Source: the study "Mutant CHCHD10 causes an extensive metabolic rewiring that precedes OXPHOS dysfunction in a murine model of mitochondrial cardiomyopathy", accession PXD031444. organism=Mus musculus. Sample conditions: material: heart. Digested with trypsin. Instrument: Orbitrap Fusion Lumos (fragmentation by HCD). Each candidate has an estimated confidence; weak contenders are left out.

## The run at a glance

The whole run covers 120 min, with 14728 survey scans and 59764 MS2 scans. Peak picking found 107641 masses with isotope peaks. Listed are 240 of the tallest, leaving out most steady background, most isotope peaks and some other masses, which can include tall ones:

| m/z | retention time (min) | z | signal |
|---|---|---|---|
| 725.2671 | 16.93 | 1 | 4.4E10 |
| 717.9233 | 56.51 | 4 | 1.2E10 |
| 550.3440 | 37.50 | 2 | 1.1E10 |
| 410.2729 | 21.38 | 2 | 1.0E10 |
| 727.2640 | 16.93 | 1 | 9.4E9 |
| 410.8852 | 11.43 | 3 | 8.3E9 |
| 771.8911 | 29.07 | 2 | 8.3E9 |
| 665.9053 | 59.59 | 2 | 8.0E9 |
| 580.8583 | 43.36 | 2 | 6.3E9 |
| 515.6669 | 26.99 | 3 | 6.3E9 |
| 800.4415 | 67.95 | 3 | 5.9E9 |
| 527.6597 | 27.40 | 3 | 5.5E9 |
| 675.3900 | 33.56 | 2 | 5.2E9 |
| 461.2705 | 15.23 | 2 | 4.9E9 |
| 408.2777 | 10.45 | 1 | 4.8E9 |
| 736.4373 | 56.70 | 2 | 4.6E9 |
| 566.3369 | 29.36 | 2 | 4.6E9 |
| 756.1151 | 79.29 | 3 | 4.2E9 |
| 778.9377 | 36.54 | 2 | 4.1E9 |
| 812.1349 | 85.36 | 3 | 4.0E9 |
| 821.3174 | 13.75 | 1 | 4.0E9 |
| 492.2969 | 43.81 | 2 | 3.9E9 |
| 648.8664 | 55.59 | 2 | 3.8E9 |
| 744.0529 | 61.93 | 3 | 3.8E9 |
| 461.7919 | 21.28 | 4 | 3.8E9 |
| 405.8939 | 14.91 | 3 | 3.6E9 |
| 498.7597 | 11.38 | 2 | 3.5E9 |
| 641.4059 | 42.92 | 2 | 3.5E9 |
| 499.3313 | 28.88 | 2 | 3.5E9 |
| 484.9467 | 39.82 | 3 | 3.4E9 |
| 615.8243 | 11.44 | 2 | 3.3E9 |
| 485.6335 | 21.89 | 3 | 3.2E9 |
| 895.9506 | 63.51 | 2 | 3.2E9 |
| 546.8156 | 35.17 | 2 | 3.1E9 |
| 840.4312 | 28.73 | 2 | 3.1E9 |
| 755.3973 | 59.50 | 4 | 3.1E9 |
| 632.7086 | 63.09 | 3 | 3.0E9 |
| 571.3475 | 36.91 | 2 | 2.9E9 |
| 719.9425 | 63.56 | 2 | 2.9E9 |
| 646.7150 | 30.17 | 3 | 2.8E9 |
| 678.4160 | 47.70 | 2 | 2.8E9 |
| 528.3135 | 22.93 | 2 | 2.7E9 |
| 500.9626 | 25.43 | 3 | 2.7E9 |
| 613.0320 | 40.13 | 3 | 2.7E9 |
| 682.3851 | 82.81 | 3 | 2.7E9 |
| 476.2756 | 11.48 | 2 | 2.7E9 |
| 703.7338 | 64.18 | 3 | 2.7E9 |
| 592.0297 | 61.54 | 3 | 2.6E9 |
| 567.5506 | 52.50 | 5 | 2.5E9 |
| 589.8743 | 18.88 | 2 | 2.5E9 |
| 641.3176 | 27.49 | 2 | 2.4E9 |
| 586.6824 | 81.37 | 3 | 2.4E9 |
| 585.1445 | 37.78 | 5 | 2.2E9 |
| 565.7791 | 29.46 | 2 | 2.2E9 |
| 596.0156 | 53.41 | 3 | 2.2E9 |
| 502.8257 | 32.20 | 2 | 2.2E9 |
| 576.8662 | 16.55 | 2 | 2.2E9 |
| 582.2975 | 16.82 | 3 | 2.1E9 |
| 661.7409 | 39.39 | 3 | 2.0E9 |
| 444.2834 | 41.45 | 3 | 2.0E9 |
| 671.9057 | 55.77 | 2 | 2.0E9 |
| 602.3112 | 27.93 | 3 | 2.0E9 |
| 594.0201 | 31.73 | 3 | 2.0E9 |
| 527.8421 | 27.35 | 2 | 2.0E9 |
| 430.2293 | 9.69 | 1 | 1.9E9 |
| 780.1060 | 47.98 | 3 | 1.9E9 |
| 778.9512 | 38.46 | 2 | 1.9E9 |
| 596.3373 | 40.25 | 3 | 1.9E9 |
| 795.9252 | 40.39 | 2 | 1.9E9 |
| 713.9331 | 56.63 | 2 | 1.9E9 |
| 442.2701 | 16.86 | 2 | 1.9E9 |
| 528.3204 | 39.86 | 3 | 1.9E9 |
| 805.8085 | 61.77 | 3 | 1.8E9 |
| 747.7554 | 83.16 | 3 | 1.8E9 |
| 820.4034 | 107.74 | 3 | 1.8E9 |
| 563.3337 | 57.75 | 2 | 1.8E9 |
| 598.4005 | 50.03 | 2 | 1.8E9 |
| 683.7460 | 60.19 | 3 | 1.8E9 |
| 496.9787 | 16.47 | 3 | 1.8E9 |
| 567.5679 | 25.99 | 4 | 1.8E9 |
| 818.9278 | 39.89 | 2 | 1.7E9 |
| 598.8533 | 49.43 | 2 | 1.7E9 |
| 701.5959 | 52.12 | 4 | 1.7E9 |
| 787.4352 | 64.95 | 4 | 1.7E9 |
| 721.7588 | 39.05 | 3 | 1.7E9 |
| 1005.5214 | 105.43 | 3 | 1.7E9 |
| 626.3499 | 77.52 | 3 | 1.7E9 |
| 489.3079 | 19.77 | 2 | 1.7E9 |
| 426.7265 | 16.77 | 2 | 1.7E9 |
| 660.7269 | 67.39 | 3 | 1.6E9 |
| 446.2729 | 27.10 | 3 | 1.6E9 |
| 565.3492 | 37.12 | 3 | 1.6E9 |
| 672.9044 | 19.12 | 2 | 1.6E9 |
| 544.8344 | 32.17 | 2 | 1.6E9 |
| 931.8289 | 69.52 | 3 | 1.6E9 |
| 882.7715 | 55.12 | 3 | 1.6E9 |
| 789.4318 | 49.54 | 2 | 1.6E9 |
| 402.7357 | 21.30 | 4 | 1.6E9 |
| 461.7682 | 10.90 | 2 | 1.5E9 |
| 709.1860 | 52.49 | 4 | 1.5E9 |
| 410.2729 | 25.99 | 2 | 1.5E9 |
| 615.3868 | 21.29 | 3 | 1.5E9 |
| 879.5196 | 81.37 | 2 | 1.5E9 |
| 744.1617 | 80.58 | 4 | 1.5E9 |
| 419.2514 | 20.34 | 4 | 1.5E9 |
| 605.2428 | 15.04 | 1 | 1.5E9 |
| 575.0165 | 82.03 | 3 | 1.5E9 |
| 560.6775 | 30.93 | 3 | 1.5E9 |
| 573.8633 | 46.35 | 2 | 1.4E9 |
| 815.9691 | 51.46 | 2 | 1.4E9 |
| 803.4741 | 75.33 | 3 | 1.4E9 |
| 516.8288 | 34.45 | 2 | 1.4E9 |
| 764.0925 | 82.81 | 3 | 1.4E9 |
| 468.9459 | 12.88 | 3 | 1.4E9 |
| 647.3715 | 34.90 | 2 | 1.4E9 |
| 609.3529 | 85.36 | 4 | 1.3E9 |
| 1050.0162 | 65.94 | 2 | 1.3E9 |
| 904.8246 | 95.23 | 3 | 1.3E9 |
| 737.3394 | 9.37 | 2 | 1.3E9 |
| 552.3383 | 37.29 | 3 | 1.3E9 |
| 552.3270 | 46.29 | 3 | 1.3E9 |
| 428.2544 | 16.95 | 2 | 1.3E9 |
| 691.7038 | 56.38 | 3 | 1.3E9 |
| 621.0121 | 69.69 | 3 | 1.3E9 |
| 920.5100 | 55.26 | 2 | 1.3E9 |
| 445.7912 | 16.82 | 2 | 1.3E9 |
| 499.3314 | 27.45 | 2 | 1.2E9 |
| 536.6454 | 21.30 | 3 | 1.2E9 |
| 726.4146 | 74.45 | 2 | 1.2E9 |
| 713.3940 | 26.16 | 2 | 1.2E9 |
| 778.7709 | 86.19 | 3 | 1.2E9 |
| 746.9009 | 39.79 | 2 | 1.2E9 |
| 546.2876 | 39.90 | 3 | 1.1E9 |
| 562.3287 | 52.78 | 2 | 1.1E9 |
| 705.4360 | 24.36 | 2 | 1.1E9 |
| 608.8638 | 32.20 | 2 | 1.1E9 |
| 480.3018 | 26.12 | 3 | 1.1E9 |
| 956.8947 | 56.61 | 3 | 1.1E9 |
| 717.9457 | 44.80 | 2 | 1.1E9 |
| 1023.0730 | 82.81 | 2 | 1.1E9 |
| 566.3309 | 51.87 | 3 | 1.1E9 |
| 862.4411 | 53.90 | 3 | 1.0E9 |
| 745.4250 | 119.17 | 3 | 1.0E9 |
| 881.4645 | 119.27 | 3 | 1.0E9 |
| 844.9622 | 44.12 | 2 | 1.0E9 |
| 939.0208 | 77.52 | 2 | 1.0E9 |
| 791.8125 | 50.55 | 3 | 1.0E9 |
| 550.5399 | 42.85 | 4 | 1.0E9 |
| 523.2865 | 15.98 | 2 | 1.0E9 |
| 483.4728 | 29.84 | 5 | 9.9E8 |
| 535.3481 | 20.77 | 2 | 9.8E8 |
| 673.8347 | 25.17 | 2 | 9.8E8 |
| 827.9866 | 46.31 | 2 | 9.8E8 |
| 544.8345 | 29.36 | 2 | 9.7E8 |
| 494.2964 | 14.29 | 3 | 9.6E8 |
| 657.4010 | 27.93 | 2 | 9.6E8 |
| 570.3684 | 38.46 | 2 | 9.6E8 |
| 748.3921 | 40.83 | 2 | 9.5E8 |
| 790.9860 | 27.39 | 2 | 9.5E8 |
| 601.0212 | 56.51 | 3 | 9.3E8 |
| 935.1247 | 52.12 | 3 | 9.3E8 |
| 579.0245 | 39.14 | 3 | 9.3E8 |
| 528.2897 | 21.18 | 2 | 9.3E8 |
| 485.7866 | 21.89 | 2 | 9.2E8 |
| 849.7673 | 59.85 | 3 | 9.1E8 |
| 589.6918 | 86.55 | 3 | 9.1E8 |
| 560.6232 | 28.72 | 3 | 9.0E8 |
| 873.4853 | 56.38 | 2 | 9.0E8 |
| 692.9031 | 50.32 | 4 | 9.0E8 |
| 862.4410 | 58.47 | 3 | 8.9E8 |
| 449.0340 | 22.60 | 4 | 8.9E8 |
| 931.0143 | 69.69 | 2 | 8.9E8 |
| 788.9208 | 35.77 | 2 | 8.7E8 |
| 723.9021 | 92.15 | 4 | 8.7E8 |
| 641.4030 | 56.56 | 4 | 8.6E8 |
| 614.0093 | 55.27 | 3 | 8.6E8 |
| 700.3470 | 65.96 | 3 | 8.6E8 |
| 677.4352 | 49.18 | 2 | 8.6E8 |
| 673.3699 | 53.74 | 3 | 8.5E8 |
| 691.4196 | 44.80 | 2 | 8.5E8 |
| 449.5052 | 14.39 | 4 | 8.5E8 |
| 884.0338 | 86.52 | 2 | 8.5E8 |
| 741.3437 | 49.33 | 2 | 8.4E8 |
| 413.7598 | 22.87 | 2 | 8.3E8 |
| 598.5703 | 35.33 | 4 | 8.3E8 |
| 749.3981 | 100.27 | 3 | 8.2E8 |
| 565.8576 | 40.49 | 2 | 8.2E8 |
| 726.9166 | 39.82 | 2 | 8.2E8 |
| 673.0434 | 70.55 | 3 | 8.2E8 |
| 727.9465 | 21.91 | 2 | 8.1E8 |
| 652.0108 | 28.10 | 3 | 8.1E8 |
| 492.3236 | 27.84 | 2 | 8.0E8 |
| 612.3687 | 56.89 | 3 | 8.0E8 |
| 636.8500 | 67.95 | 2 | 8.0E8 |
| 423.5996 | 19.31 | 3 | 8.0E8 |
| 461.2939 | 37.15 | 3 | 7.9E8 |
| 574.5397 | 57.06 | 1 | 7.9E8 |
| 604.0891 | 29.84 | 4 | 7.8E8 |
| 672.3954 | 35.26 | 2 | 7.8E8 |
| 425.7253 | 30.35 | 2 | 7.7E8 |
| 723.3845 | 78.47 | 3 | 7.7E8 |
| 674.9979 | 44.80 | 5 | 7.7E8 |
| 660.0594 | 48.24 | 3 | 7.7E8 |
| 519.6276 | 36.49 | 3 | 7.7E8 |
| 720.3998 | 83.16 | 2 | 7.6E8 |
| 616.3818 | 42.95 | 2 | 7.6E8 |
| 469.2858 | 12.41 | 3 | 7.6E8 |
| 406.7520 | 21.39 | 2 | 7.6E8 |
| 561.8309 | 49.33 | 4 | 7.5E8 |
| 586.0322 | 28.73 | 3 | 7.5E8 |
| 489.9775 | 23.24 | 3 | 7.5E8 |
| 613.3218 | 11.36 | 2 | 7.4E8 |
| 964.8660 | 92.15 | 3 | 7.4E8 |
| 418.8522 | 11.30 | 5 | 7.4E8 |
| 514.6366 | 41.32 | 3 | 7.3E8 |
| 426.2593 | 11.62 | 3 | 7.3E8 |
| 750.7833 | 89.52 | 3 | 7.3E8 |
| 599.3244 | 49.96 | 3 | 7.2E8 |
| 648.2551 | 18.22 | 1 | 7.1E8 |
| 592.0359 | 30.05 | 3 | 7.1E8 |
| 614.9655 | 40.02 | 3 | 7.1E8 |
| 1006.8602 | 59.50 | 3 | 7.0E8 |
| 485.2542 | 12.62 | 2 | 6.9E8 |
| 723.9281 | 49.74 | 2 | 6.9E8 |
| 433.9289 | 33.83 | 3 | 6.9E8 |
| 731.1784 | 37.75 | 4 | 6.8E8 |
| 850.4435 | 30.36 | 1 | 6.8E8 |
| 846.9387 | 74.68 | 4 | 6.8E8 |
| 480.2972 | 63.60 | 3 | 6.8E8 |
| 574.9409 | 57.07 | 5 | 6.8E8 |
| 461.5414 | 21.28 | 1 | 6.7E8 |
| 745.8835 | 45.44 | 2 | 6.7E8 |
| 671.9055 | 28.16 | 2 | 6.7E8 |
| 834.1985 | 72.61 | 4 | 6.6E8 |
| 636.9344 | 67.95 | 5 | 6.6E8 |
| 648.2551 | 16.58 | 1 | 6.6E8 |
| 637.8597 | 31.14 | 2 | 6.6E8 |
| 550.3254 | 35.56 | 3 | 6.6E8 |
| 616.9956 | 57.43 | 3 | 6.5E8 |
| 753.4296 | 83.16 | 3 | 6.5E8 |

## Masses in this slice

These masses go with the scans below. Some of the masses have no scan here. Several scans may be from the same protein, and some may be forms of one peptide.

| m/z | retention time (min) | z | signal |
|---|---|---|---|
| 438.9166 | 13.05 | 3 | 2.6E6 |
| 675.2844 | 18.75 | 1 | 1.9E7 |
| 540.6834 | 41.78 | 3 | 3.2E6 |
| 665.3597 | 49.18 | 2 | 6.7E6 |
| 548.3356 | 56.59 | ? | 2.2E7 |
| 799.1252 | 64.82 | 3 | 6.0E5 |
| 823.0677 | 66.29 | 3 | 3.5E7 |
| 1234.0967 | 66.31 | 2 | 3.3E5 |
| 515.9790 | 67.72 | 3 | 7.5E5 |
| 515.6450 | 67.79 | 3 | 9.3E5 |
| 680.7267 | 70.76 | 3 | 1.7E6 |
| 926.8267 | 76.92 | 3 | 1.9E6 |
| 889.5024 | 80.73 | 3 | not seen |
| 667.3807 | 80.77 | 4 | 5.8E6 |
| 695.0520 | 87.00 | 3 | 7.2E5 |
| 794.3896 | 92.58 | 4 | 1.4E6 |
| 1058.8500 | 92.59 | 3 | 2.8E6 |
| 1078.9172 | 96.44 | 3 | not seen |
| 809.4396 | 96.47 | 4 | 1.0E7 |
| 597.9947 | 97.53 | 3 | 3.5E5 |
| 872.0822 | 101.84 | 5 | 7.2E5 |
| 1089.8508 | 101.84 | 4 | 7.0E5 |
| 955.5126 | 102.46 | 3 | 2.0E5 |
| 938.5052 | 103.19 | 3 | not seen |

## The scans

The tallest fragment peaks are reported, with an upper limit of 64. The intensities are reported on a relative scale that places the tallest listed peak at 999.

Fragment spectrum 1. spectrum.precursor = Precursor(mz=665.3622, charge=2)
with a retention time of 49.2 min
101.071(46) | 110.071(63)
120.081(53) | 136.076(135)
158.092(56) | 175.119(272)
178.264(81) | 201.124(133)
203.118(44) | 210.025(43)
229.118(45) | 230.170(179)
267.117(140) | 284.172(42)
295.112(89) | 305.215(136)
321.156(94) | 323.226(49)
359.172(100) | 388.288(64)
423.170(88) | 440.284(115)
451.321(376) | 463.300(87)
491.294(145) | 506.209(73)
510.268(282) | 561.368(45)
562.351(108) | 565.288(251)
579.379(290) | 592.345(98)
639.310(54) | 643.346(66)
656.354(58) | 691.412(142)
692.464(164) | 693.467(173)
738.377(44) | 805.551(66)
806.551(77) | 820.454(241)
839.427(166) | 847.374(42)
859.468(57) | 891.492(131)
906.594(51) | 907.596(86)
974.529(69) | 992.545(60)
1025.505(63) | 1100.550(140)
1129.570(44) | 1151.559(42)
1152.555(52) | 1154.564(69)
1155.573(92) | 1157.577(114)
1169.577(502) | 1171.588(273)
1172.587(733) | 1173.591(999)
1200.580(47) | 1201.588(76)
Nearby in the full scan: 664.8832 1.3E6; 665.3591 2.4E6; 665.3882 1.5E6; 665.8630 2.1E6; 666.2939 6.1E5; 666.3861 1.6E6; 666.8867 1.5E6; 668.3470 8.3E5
Top hit: (tmtpro)-WTVEATYR (0.99)
Protein: Coagulation factor XII (F12, Q80YC5)
Peak identities: immonium Y 136.076 | y1-17 158.092 | y1 175.119 | whole tag 305.215 | y2-17 321.156 | a1 463.300 | b1 491.294 | y4 510.268 | b2 592.345 | y5 639.310 | p-18^2+ 656.354 | b3 691.412 | y6 738.377 | b4 820.454 | y7 839.427 | b5 891.492 | b6-18 974.529 | b6 992.545

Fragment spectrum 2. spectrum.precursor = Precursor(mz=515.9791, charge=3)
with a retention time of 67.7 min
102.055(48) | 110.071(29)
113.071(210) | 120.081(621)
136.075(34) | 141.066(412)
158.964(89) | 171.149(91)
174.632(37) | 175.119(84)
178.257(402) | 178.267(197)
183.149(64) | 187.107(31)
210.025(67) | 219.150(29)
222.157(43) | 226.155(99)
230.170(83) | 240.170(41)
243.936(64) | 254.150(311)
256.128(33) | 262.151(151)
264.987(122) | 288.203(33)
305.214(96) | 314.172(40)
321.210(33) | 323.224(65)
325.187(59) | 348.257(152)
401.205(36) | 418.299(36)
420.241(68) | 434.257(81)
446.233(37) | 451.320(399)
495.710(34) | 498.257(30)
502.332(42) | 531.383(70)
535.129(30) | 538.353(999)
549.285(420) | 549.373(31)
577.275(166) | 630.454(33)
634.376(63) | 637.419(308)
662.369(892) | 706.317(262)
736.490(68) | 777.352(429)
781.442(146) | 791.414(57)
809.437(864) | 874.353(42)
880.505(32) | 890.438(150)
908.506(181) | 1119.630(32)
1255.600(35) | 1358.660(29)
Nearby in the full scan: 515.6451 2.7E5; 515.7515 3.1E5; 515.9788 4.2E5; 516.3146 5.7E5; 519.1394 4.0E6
Top hit: (tmtpro)-EDLFVVSK(tmtpro) at M+1 (0.99)
Protein: 1,5-anhydro-D-fructose reductase (Akr1e2, Q9DCT1)
Peak identities: immonium E 102.055 | immonium F 120.081 | internal VS 187.107 | whole tag 305.214 | b1 434.257 | y1 451.320 | y2 538.353 | b2 549.285 | a3 634.376 | y3 637.419 | b3 662.369 | y4 736.490 | a4 781.442 | b4 809.437 | a5 880.505 | b5 908.506

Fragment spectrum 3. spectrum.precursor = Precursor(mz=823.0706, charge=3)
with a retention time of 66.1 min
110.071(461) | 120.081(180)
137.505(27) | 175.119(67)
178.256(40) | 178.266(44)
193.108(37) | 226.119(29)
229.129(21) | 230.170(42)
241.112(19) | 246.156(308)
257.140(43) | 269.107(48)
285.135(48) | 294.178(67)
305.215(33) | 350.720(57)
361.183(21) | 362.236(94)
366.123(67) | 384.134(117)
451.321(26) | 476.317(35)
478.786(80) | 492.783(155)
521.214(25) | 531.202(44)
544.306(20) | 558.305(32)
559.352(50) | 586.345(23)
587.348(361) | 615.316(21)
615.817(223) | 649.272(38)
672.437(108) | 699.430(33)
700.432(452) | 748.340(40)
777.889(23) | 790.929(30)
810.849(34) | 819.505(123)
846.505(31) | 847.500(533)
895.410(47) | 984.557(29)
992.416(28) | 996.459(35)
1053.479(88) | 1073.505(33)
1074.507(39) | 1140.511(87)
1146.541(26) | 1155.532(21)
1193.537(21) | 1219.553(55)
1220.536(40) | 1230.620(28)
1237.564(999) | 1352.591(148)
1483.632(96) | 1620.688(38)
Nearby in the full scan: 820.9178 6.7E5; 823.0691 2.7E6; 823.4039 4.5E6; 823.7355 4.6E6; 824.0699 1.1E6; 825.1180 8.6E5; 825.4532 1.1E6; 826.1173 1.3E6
Top hit: (tmtpro)-GPQLFHMDPSGTFVQC(cam)DAR (0.99)
Protein: Proteasome subunit alpha type-5 (Psma5, Q9Z2U1)
Peak identities: immonium H 110.071 | immonium F 120.081 | y1 175.119 | internal PQ 226.119 | y2-17 229.129 | internal HM-28 241.112 | y2 246.156 | internal FH-28 257.140 | internal HM 269.107 | internal FH 285.135 | whole tag 305.215 | y3 361.183 | b1 362.236 | internal HMD 384.134 | b6^2+ 492.783 | y4 521.214 | internal FHMD 531.202 | b7^2+ 558.305 | a3 559.352 | b3 587.348 | b8^2+ 615.817 | y5 649.272 | a4 672.437 | b4 700.432 | y6 748.340 | b12-18^2+ 777.889 | y14^2+ 810.849 | a5 819.505 | b5 847.500 | y7 895.410 | b6 984.557 | y8 996.459 | y9 1053.479 | y10 1140.511 | y11-18 1219.553 | y11-17 1220.536 | b8 1230.620 | y11 1237.564 | y12 1352.591 | y13 1483.632 | y14 1620.688

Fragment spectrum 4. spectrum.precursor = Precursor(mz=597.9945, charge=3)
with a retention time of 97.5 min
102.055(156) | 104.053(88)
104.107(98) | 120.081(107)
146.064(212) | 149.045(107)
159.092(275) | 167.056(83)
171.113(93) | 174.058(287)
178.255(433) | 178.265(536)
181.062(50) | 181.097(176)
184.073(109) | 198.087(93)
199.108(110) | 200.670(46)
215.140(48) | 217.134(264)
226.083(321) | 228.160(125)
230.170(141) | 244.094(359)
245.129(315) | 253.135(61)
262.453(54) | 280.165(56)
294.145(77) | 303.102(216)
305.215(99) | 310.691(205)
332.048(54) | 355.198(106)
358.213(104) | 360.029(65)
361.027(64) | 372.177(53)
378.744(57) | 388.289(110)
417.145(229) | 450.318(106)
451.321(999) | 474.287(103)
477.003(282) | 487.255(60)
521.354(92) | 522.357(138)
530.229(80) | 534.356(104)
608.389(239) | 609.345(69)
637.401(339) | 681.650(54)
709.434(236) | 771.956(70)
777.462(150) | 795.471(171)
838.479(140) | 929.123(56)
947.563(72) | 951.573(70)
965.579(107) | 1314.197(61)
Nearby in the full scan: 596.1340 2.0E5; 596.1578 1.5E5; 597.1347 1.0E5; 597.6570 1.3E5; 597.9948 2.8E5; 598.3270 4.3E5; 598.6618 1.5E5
Top hit: (ac)-MENIPTVGLGTWK(tmtpro) (0.99)
Protein: 1,5-anhydro-D-fructose reductase (Akr1e2, Q9DCT1)
Peak identities: immonium E 102.055 | immonium M 104.053 | a1 146.064 | immonium W 159.092 | b1 174.058 | b2 303.102 | whole tag 305.215 | y2-17^2+ 310.691 | internal PTVG 355.198 | b3 417.145 | y1 451.321 | y6-18^2+ 474.287 | b4 530.229 | y2 637.401 | y4-18 777.462 | y4 795.471 | y6-18 947.563 | y6 965.579

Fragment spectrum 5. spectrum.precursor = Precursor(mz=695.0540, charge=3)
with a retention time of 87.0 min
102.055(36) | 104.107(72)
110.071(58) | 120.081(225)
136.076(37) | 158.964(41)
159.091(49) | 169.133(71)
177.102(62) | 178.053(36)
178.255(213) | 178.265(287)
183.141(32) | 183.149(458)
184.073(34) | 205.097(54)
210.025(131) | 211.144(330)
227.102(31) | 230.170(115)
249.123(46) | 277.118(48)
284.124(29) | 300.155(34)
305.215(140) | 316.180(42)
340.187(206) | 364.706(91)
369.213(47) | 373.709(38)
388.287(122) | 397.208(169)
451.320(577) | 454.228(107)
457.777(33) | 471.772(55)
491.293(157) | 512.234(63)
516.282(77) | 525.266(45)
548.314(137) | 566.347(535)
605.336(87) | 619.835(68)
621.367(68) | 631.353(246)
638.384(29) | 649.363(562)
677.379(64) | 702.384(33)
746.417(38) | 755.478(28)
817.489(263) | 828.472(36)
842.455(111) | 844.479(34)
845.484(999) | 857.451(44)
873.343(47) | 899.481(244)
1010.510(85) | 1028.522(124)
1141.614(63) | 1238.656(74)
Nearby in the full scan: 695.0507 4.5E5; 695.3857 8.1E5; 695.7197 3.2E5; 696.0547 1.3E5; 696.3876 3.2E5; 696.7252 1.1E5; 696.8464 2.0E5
Top hit: (tmtpro)-WGTPVPLEGFEDK(tmtpro) (0.99)
Protein: Methionine--tRNA ligase, cytoplasmic (Mars1, Q68FL6)
Peak identities: immonium E 102.055 | immonium F 120.081 | immonium W 159.091 | internal GF-28 177.102 | internal PL-28 183.149 | internal GF 205.097 | internal PL 211.144 | internal FE-28 249.123 | internal FE 277.118 | internal LEG 300.155 | whole tag 305.215 | internal PLE 340.187 | internal PLEG 397.208 | y1 451.320 | b1 491.293 | b2 548.314 | y2 566.347 | y8^2+ 619.835 | a3 621.367 | b3-18 631.353 | b3 649.363 | y3-18 677.379 | b4 746.417 | a5 817.489 | y4 842.455 | b5 845.484 | y5 899.481 | y6-18 1010.510 | y6 1028.522 | y7 1141.614 | y8 1238.656

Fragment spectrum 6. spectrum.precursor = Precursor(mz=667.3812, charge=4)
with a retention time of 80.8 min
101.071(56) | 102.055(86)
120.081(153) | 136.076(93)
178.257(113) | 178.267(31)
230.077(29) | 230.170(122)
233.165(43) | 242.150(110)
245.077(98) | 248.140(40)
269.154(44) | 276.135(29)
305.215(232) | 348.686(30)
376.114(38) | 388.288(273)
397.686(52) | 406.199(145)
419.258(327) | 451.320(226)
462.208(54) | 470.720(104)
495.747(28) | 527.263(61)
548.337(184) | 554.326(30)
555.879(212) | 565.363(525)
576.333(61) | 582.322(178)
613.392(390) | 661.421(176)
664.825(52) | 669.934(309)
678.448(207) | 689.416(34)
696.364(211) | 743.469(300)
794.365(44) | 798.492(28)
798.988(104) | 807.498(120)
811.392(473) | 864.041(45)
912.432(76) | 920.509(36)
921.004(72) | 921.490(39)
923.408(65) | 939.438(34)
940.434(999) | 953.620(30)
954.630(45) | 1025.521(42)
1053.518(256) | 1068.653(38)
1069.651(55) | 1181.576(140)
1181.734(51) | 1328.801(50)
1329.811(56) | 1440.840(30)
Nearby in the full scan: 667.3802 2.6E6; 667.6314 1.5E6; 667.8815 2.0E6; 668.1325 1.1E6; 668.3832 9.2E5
Top hit: (tmtpro)-NYNDELQFLDK(tmtpro)INK(tmtpro) (0.99)
Protein: RNA-splicing ligase RtcB homolog (Rtcb, Q99LF4)
Peak identities: immonium Q 101.071 | immonium E 102.055 | immonium F 120.081 | immonium Y 136.076 | internal ND 230.077 | internal LQ 242.150 | internal DE 245.077 | internal QF-28 248.140 | internal QF 276.135 | whole tag 305.215 | b1 419.258 | y1 451.320 | y2-17 548.337 | a2 554.326 | y4^2+ 555.879 | y2 565.363 | b2 582.322 | y5^2+ 613.392 | y3-17 661.421 | y6^2+ 669.934 | y3 678.448 | b3 696.364 | y7^2+ 743.469 | b4-17 794.365 | y8-18^2+ 798.492 | y8-17^2+ 798.988 | y8^2+ 807.498 | b4 811.392 | y9^2+ 864.041 | b5-17 923.408 | b5 940.434 | a6 1025.521 | b6 1053.518 | b7 1181.576

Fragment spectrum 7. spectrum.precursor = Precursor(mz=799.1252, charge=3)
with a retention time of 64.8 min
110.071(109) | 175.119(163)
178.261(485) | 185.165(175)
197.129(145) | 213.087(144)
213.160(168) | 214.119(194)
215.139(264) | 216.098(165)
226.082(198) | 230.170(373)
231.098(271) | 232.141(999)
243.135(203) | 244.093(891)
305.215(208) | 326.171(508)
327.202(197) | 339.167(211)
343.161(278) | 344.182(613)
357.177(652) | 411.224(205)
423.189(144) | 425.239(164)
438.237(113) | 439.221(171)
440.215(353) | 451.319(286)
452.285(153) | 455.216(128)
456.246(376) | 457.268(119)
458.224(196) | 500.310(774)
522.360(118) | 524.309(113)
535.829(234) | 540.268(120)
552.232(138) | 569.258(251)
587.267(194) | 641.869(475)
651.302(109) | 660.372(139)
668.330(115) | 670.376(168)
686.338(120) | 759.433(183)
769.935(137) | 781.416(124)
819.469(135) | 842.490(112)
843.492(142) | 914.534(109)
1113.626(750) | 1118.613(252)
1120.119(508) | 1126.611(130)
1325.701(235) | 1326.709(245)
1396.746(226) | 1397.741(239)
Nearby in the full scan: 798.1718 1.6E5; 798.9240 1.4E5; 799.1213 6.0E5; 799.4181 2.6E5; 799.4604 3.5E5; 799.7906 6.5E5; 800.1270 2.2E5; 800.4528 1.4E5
Top hit: (tmtpro)-FK(tmtpro)DAPDGPTVVLTVDGR (0.99)
Protein: Coagulation factor XII (F12, Q80YC5)
Peak identities: y1 175.119 | y2 232.141 | whole tag 305.215 | b1 452.285 | b3^2+ 500.310 | b4^2+ 535.829 | b6^2+ 641.869 | y6 660.372 | b7^2+ 670.376 | y7 759.433 | y11 1113.626 | y13 1325.701 | y13 isotope 1326.709 | y14 1396.746 | y14 isotope 1397.741

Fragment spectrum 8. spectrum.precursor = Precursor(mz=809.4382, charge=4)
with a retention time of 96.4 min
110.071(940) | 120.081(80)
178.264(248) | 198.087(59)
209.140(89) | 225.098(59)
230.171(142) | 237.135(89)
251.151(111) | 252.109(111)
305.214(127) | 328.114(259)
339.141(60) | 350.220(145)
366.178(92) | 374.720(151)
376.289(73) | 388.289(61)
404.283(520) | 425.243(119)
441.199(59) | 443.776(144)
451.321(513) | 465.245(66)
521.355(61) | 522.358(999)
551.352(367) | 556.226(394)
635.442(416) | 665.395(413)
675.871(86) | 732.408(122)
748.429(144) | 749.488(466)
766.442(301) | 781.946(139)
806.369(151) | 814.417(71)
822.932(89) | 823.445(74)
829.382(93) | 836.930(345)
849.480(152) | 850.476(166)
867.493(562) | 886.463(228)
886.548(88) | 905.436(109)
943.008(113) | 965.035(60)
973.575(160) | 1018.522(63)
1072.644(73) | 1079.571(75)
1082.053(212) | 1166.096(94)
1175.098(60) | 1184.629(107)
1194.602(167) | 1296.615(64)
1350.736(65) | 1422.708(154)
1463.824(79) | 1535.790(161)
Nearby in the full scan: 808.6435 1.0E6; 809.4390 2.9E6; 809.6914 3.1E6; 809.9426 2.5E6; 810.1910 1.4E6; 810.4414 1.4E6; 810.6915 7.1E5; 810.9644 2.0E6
Top hit: (tmtpro)-VFNTTPDDLDLHVIYDVSHNIAK(tmtpro) (0.99)
Protein: RNA-splicing ligase RtcB homolog (Rtcb, Q99LF4)
Peak identities: immonium H 110.071 | immonium F 120.081 | internal HV-28 209.140 | internal SH 225.098 | internal HV 237.135 | internal LH 251.151 | internal HN 252.109 | whole tag 305.214 | internal PDD 328.114 | internal SHN 339.141 | internal LHV 350.220 | internal DLH 366.178 | a1 376.289 | b1 404.283 | internal PDDL 441.199 | y5^2+ 443.776 | y1 451.321 | internal DLHV 465.245 | y2 522.358 | b2 551.352 | internal PDDLD 556.226 | y3 635.442 | b3 665.395 | y9^2+ 675.871 | y10^2+ 732.408 | b4-18 748.429 | y4 749.488 | b4 766.442 | y11^2+ 781.946 | b12^2+ 836.930 | b5-18 849.480 | y12^2+ 850.476 | b5 867.493 | b13^2+ 886.463 | y5 886.548 | b14^2+ 943.008 | y6 973.575 | y7 1072.644 | b7 1079.571 | b16^2+ 1082.053 | b18-18^2+ 1166.096 | b18^2+ 1175.098 | y18^2+ 1184.629 | b8 1194.602 | y9 1350.736 | b10 1422.708 | y10 1463.824 | b11 1535.790

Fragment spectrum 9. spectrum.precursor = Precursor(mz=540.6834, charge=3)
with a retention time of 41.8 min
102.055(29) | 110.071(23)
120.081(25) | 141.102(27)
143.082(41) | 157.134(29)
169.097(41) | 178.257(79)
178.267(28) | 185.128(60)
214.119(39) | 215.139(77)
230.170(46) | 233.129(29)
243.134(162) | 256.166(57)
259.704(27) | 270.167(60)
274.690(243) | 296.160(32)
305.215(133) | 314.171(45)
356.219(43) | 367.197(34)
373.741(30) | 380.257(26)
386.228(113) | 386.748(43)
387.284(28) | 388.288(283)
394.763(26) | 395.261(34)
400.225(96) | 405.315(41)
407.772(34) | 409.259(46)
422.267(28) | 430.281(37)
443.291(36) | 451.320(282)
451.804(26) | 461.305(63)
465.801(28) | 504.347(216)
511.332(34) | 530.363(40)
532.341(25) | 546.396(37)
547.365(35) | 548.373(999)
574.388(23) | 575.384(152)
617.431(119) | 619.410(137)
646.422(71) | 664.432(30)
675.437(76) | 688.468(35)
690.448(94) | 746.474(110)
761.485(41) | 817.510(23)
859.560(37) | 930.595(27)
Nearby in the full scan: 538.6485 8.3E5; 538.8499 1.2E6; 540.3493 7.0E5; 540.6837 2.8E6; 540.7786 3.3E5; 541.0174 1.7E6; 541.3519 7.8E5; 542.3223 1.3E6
Top hit: (tmtpro)-ISGLRGIAPK(tmtpro) (0.45)
Protein: Spermatogenesis-associated protein 6 (Spata6, Q3U6K5), if the peptide is right
Peak identities: y2^2+ 274.690 | whole tag 305.215 | y5-17^2+ 386.748 | y5^2+ 395.261 | y1 451.320 | y2-18 530.363 | y2 548.373 | y3 619.410 | b4 675.437

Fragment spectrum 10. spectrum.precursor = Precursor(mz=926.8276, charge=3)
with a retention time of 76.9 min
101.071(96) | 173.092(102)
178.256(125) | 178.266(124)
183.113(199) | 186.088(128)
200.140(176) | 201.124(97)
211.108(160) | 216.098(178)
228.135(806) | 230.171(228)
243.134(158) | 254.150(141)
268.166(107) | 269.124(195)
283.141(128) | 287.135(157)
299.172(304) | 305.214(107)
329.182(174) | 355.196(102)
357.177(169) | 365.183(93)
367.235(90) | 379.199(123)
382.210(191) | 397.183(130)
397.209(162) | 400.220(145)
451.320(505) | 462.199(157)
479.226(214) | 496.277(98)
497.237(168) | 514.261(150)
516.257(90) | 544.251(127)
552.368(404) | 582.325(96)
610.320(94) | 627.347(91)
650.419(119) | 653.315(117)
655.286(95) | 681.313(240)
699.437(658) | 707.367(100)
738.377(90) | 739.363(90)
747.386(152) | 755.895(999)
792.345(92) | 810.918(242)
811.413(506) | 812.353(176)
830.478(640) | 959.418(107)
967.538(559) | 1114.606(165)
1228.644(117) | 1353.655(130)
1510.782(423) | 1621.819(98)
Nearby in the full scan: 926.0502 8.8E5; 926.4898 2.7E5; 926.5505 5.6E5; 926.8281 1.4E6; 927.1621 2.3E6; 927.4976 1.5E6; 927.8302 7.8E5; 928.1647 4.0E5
Top hit: LNATNIELATVQPGQNFHMFTK(tmtpro) (0.99)
Protein: Proteasome subunit alpha type-5 (Psma5, Q9Z2U1)
Peak identities: immonium Q 101.071 | internal AT 173.092 | internal TV-18 183.113 | internal NA 186.088 | a2 200.140 | internal TV 201.124 | b2-17 211.108 | internal TN 216.098 | b2 228.135 | internal IE 243.134 | internal NAT-18 269.124 | internal QPG 283.141 | internal NAT 287.135 | b3 299.172 | whole tag 305.214 | internal TNI 329.182 | internal NIE 357.177 | b4-18 382.210 | internal PGQN 397.183 | b4 400.220 | y1 451.320 | b5-17 497.237 | b5 514.261 | internal PGQNF 544.251 | y2 552.368 | b6-17 610.320 | b6 627.347 | internal PGQNFH 681.313 | y3 699.437 | y9^2+ 707.367 | b7-18 738.377 | b7-17 739.363 | y10-17^2+ 747.386 | y10^2+ 755.895 | y11-18^2+ 810.918 | y11-17^2+ 811.413 | y4 830.478 | y5 967.538 | y6 1114.606 | y7 1228.644 | y10 1510.782 | y11-17 1621.819

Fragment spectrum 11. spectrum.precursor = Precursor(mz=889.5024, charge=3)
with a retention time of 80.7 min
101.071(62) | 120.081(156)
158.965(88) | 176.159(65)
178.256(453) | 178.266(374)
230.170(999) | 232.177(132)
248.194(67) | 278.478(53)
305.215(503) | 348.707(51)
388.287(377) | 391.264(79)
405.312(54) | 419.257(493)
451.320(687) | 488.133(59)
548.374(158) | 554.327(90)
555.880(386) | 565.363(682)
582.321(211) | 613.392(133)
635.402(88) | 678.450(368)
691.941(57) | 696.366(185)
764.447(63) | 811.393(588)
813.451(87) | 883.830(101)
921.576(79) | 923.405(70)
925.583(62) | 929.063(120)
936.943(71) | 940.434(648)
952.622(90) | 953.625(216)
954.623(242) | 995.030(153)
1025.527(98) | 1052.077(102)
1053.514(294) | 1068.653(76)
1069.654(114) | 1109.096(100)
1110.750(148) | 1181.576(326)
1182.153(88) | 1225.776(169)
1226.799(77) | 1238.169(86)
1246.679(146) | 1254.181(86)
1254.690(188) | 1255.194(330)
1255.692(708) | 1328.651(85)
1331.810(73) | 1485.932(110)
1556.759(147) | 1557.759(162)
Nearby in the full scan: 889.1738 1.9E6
The same neutral mass as scan 6, in a different charge state and at about the same time. The peaks in common include scan 6's b5, b6, b7, y1, y2, y3, y4^2+ and y5^2+.
Top hit: (tmtpro)-NYNDELQFLDK(tmtpro)INK(tmtpro) (0.99)
Protein: RNA-splicing ligase RtcB homolog (Rtcb, Q99LF4)
Peak identities: immonium Q 101.071 | immonium F 120.081 | whole tag 305.215 | a1 391.264 | b1 419.257 | y1 451.320 | a2 554.327 | y4^2+ 555.880 | y2 565.363 | b2 582.321 | y5^2+ 613.392 | y3 678.450 | b3 696.366 | b4 811.393 | p-17^3+ 883.830 | b5-17 923.405 | b5 940.434 | b11^2+ 995.030 | a6 1025.527 | b6 1053.514 | y4 1110.750 | b7 1181.576 | y5 1225.776 | b8 1328.651 | y7 1485.932 | b10 1556.759 | b10 isotope 1557.759

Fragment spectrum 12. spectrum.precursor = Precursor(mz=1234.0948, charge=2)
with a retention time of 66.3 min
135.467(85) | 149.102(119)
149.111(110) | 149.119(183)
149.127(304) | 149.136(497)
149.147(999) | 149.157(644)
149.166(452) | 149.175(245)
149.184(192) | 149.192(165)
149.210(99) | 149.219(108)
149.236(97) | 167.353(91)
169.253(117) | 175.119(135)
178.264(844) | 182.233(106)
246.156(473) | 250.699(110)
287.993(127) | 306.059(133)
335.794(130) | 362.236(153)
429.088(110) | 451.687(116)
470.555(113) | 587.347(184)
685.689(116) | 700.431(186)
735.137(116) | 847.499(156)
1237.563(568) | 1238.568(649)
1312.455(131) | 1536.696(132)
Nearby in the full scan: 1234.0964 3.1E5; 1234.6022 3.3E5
Same neutral mass as scan 3, at another charge and at about the same time. The peaks in common include scan 3's b1, b3, b4, b5, y1, y2 and y11.
Top hit: (tmtpro)-GPQLFHMDPSGTFVQC(cam)DAR (0.90)
Protein: Proteasome subunit alpha type-5 (Psma5, Q9Z2U1)
Peak identities: y1 175.119 | y2 246.156 | b1 362.236 | b3 587.347 | b4 700.431 | b5 847.499 | y11 1237.563 | y11 isotope 1238.568

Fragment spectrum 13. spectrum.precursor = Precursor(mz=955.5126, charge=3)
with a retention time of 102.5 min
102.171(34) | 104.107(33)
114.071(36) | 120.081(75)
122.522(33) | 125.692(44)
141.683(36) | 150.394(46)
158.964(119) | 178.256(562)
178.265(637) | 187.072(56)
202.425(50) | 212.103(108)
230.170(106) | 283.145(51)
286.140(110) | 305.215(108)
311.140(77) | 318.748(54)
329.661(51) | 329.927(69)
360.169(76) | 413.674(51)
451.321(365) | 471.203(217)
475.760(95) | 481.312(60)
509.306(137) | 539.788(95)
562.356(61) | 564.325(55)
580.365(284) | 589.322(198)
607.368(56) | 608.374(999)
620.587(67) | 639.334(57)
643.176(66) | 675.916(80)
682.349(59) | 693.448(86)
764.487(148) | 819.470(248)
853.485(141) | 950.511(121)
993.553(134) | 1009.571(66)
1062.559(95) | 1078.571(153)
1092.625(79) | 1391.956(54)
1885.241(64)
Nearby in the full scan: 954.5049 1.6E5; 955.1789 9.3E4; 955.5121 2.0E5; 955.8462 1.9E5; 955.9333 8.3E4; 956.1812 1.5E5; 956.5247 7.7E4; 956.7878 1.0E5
Top hit: (tmtpro)-GFVPNMQVEGVFYVNDALEK(tmtpro) (0.99)
Protein: RNA-splicing ligase RtcB homolog (Rtcb, Q99LF4)
Peak identities: immonium F 120.081 | internal EG 187.072 | internal PN 212.103 | internal FY-28 283.145 | internal VEG 286.140 | whole tag 305.215 | internal FY 311.140 | y1 451.321 | internal PNMQ 471.203 | a2 481.312 | b2 509.306 | y2-18 562.356 | y2 580.365 | b3 608.374 | y3 693.448 | y4 764.487 | b5 819.470 | b6 950.511 | y6 993.553 | b7 1078.571 | y7 1092.625

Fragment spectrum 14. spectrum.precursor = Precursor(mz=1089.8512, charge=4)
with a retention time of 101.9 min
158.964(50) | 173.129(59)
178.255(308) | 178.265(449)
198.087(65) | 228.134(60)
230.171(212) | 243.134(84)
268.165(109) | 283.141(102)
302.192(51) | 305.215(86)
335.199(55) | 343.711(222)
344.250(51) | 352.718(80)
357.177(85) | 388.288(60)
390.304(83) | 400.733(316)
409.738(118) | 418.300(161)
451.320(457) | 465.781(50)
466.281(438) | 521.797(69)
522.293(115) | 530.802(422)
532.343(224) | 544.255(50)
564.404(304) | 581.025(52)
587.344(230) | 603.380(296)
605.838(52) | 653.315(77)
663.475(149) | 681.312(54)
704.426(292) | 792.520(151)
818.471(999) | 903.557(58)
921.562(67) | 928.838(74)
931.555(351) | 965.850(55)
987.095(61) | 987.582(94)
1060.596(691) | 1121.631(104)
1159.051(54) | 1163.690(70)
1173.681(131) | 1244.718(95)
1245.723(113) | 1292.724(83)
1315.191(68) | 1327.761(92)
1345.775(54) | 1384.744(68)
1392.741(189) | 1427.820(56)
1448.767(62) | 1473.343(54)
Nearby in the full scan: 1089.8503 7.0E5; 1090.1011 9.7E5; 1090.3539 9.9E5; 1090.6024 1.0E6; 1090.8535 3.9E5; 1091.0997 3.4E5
Top hit: (tmtpro)-LNATNIELATVQPGQNFHMFTK(tmtpro)EELEEVIK(tmtpro) (0.99)
Protein: Proteasome subunit alpha type-5 (Psma5, Q9Z2U1)
Peak identities: internal NI 228.134 | internal IE 243.134 | internal QPG 283.141 | whole tag 305.215 | internal NIE 357.177 | a1 390.304 | b1 418.300 | y1 451.320 | b2 532.343 | internal PGQNF 544.255 | y2 564.404 | b3 603.380 | y3 663.475 | internal PGQNFH 681.312 | b4 704.426 | y4 792.520 | b5 818.471 | y5-18 903.557 | y5 921.562 | y18^3+ 928.838 | b6 931.555 | b7 1060.596 | y7 1163.690 | b8 1173.681 | b9 1244.718 | b9 isotope 1245.723 | y8 1292.724 | b10-18 1327.761 | b10 1345.775 | y18^2+ 1392.741 | b11-17 1427.820

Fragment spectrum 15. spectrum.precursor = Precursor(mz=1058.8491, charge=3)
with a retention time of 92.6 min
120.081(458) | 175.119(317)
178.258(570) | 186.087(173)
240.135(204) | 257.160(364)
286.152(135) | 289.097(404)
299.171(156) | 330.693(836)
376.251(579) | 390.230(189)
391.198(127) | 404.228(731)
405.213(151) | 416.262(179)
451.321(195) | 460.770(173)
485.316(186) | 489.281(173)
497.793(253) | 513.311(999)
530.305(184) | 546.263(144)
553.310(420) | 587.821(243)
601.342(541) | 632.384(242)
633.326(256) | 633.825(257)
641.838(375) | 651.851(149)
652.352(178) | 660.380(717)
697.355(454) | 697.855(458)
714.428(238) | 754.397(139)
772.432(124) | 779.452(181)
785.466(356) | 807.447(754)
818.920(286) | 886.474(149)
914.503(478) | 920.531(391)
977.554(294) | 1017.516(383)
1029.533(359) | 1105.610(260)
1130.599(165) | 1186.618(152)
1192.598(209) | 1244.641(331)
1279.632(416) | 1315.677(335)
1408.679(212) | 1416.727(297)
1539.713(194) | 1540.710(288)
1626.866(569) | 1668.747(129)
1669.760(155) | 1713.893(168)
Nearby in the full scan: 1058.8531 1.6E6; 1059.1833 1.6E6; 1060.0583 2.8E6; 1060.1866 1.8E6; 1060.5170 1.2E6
Top hit: (tmtpro)-AHFFLGQC(cam)QLEMESYDEAIANLQR (0.99)
Protein: E3 ubiquitin-protein ligase CHIP (Stub1, Q9WUD1)
Peak identities: immonium F 120.081 | y1 175.119 | internal GQ 186.087 | b2^2+ 257.160 | y2-17 286.152 | internal QC(cam) 289.097 | internal LGQ 299.171 | b3^2+ 330.693 | b1 376.251 | b4^2+ 404.228 | y3 416.262 | b5^2+ 460.770 | a2 485.316 | b6^2+ 489.281 | b2 513.311 | y4 530.305 | b7^2+ 553.310 | y5 601.342 | a3 632.384 | b8^2+ 633.326 | b8^2+ isotope 633.825 | b3 660.380 | b9^2+ 697.355 | b9^2+ isotope 697.855 | y6 714.428 | a4 779.452 | y7 785.466 | b4 807.447 | y8 914.503 | b5 920.531 | b6 977.554 | y9 1029.533 | b7 1105.610 | y10 1192.598 | y11 1279.632 | y12 1408.679 | y13 1539.713 | y13 isotope 1540.710 | y14 1668.747 | y14 isotope 1669.760

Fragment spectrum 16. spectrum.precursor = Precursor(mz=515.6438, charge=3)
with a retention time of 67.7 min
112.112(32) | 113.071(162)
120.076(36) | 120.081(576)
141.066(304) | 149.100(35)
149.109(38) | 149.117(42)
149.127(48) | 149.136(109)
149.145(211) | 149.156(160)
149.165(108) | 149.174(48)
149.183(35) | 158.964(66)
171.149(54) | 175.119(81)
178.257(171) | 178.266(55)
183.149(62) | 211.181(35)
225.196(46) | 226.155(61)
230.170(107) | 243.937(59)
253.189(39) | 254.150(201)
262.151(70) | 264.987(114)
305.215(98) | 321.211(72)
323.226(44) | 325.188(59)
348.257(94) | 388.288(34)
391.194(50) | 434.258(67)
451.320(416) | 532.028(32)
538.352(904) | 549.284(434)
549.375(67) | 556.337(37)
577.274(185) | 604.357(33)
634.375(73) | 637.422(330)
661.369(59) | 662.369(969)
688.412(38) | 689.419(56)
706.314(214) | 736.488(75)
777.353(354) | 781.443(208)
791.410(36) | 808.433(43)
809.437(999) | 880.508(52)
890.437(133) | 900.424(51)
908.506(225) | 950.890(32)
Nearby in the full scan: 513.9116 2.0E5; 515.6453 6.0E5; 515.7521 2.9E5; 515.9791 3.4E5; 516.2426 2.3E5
Top hit: (tmtpro)-EDLFVVSK(tmtpro) (0.99)
Protein: 1,5-anhydro-D-fructose reductase (Akr1e2, Q9DCT1)
Peak identities: immonium F 120.081 | whole tag 305.215 | b1 434.258 | y1 451.320 | y2 538.352 | b2 549.284 | y7^2+ 556.337 | a3 634.375 | y3 637.422 | b3 662.369 | y4 736.488 | a4 781.443 | b4 809.437 | a5 880.508 | b5 908.506

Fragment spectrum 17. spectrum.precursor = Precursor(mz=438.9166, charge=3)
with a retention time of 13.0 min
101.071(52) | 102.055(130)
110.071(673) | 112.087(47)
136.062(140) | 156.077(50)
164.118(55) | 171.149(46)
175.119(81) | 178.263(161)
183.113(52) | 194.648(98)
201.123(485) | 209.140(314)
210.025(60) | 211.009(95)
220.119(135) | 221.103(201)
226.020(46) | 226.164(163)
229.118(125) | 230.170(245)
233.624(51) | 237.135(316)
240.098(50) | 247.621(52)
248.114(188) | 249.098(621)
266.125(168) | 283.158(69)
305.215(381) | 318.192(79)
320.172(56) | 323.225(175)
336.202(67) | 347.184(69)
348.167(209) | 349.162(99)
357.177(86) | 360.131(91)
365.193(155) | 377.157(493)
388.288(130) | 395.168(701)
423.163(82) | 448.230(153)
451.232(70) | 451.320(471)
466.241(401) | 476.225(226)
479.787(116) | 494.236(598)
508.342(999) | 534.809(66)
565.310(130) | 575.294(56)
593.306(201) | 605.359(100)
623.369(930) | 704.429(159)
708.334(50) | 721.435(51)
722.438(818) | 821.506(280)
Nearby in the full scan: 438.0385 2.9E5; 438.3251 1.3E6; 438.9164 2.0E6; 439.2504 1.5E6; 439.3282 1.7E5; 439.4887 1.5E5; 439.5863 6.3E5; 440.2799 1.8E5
Top hit: VEQHVVDGK(tmtpro) (0.99)
Protein: RNA-splicing ligase RtcB homolog (Rtcb, Q99LF4)
Peak identities: immonium Q 101.071 | immonium E 102.055 | immonium H 110.071 | a2 201.123 | internal HV-28 209.140 | y1^2+ 226.164 | b2 229.118 | internal HV 237.135 | b4^2+ 247.621 | internal QH 266.125 | whole tag 305.215 | internal HVV 336.202 | b3 357.177 | internal QHV 365.193 | internal EQH-18 377.157 | internal EQH 395.168 | internal HVVD 451.232 | y1 451.320 | a4 466.241 | b4-18 476.225 | y6^2+ 479.787 | b4 494.236 | y2 508.342 | y7-18^2+ 534.809 | a5 565.310 | b5-18 575.294 | b5 593.306 | y3-18 605.359 | y3 623.369 | y4-18 704.429 | y4 722.438 | y5 821.506

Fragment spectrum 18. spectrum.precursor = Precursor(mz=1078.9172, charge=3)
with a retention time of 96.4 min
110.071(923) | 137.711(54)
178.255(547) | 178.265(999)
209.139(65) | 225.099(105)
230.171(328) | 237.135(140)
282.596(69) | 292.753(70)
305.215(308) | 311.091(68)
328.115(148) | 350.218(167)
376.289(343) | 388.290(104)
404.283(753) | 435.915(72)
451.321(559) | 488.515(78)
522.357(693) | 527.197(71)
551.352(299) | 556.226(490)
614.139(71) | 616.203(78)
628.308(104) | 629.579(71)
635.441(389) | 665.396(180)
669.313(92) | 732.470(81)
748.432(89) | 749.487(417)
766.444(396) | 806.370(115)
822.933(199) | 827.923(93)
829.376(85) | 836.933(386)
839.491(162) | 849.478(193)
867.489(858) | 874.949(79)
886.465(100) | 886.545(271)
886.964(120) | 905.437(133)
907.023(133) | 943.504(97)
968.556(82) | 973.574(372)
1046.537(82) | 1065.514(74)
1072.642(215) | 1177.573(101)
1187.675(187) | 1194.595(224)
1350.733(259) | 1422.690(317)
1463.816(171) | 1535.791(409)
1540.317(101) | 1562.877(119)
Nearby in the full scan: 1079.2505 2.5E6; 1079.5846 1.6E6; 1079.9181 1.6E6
Same neutral mass as scan 8, at another charge and at about the same time. Recurring here: that scan's y2, y3, y4, y5, y6, y7, y9 and y10.
Top hit: (tmtpro)-VFNTTPDDLDLHVIYDVSHNIAK(tmtpro) (0.99)
Protein: RNA-splicing ligase RtcB homolog (Rtcb, Q99LF4)
Peak identities: immonium H 110.071 | internal HV-28 209.139 | internal SH 225.099 | internal HV 237.135 | whole tag 305.215 | internal PDD 328.115 | internal LHV 350.218 | a1 376.289 | b1 404.283 | y1 451.321 | y2 522.357 | b2 551.352 | internal PDDLD 556.226 | y3 635.441 | b3 665.396 | internal PDDLDL 669.313 | b4-18 748.432 | y4 749.487 | b4 766.444 | b12-18^2+ 827.923 | b12^2+ 836.933 | a5 839.491 | b5-18 849.478 | b5 867.489 | b13^2+ 886.465 | y5 886.545 | b13^2+ isotope 886.964 | y13^2+ 907.023 | y6 973.574 | y7 1072.642 | b8-17 1177.573 | y8 1187.675 | b8 1194.595 | y9 1350.733 | y10 1463.816 | b11 1535.791 | y11 1562.877

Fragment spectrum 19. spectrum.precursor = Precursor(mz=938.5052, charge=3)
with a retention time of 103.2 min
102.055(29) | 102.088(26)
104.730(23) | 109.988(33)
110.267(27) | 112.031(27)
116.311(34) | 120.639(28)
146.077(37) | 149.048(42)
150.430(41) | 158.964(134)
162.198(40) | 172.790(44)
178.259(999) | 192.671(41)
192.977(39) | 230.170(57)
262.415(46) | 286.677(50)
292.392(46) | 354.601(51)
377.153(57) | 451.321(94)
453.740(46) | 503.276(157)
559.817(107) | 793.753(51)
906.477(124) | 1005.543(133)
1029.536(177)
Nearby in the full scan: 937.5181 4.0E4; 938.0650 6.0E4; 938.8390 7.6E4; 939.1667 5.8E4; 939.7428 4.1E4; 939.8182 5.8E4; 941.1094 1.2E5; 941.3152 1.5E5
Top hit: (tmtpro)-ITEEEVISGFYLVPAC(cam)SYK(tmtpro) (0.60)
Protein: Nucleotidyltransferase MB21D2 (Mb21d2, Q8C525), if the peptide is right
Peak identities: immonium E 102.055 | y1 451.321 | b5 906.477 | b6 1005.543 | y6 1029.536

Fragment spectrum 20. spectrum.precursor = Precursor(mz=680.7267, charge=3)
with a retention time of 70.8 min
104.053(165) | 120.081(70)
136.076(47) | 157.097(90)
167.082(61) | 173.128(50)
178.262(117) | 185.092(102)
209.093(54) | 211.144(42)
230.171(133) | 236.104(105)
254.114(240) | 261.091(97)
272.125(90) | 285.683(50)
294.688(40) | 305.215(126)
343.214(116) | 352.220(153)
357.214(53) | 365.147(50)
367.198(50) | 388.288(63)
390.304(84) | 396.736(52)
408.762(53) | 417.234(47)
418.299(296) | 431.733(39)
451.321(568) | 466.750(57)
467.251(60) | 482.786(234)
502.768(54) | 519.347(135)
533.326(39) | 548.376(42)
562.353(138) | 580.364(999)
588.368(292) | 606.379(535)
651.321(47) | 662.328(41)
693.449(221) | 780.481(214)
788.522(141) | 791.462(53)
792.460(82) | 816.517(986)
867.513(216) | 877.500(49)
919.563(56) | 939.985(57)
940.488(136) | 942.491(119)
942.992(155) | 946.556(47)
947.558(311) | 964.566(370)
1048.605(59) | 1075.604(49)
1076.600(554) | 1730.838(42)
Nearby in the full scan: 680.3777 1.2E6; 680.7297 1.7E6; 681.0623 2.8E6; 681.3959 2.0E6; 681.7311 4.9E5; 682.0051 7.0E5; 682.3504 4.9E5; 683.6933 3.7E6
Top hit: (tmtpro)-ITSPLMEPSSIEK(tmtpro) (0.99)
Protein: Proteasome subunit alpha type-5 (Psma5, Q9Z2U1)
Peak identities: immonium M 104.053 | internal SP-28 157.097 | internal SP-18 167.082 | internal SP 185.092 | internal PL 211.144 | internal PSS-18 254.114 | internal ME 261.091 | internal PSS 272.125 | whole tag 305.215 | a1 390.304 | b1 418.299 | y1 451.321 | y6^2+ 482.786 | b2 519.347 | y2-18 562.353 | y2 580.364 | b3-18 588.368 | b3 606.379 | y3 693.449 | y4 780.481 | a5 788.522 | b5 816.517 | y5 867.513 | a6 919.563 | y6-18 946.556 | b6 947.558 | y6 964.566 | a7 1048.605 | y7-18 1075.604 | b7 1076.600

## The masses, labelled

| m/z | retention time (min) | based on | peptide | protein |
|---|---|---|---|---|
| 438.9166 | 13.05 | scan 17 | VEQHVVDGK(tmtpro) | Rtcb |
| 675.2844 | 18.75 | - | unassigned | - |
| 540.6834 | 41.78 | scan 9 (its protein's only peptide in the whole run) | (tmtpro)-ISGLRGIAPK(tmtpro) (only a guess) | Spata6, if the peptide is right (rests on one peptide) |
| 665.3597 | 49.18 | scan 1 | (tmtpro)-WTVEATYR | F12 |
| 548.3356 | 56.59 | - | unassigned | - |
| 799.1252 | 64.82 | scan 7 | (tmtpro)-FK(tmtpro)DAPDGPTVVLTVDGR | F12 |
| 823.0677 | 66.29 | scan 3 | (tmtpro)-GPQLFHMDPSGTFVQC(cam)DAR | Psma5 |
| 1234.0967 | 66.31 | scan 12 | (tmtpro)-GPQLFHMDPSGTFVQC(cam)DAR | Psma5 |
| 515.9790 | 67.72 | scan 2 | (tmtpro)-EDLFVVSK(tmtpro) at M+1 | Akr1e2 |
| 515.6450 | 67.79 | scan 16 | (tmtpro)-EDLFVVSK(tmtpro) | Akr1e2 |
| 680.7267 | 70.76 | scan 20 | (tmtpro)-ITSPLMEPSSIEK(tmtpro) | Psma5 |
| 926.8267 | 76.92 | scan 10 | LNATNIELATVQPGQNFHMFTK(tmtpro) | Psma5 |
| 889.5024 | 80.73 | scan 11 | (tmtpro)-NYNDELQFLDK(tmtpro)INK(tmtpro) | Rtcb |
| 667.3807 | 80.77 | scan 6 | (tmtpro)-NYNDELQFLDK(tmtpro)INK(tmtpro) | Rtcb |
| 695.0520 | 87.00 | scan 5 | (tmtpro)-WGTPVPLEGFEDK(tmtpro) | Mars1 |
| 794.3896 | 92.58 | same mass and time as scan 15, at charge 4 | (tmtpro)-AHFFLGQC(cam)QLEMESYDEAIANLQR | Stub1 |
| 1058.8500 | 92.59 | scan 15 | (tmtpro)-AHFFLGQC(cam)QLEMESYDEAIANLQR | Stub1 |
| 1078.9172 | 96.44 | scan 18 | (tmtpro)-VFNTTPDDLDLHVIYDVSHNIAK(tmtpro) | Rtcb |
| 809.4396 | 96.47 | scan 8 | (tmtpro)-VFNTTPDDLDLHVIYDVSHNIAK(tmtpro) | Rtcb |
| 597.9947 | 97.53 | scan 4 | (ac)-MENIPTVGLGTWK(tmtpro) | Akr1e2 |
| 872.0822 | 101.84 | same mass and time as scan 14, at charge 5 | (tmtpro)-LNATNIELATVQPGQNFHMFTK(tmtpro)EELEEVIK(tmtpro) | Psma5 |
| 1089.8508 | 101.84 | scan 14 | (tmtpro)-LNATNIELATVQPGQNFHMFTK(tmtpro)EELEEVIK(tmtpro) | Psma5 |
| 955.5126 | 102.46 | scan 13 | (tmtpro)-GFVPNMQVEGVFYVNDALEK(tmtpro) | Rtcb |
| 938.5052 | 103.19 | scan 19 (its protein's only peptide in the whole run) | (tmtpro)-ITEEEVISGFYLVPAC(cam)SYK(tmtpro) (uncertain) | Mb21d2, if the peptide is right (rests on one peptide) |

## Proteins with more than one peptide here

- Scans 1 and 7: 2 peptides of Coagulation factor XII (F12, Q80YC5). These scans cover residues 29-45 and 241-248 of its 597 residues.
- Scans 2, 4 and 16: 2 peptides of 1,5-anhydro-D-fructose reductase (Akr1e2, Q9DCT1). These scans cover residues 1-13 and 62-69 of its 301 residues.
- Scans 3, 10, 12, 14 and 20: 4 peptides of Proteasome subunit alpha type-5 (Psma5, Q9Z2U1). These scans cover residues 54-66, 150-168 and 210-239 of its 241 residues.
- Scans 6, 8, 11, 13, 17 and 18: 4 peptides of RNA-splicing ligase RtcB homolog (Rtcb, Q99LF4). These scans cover residues 4-17, 25-44 and 335-366 of its 505 residues.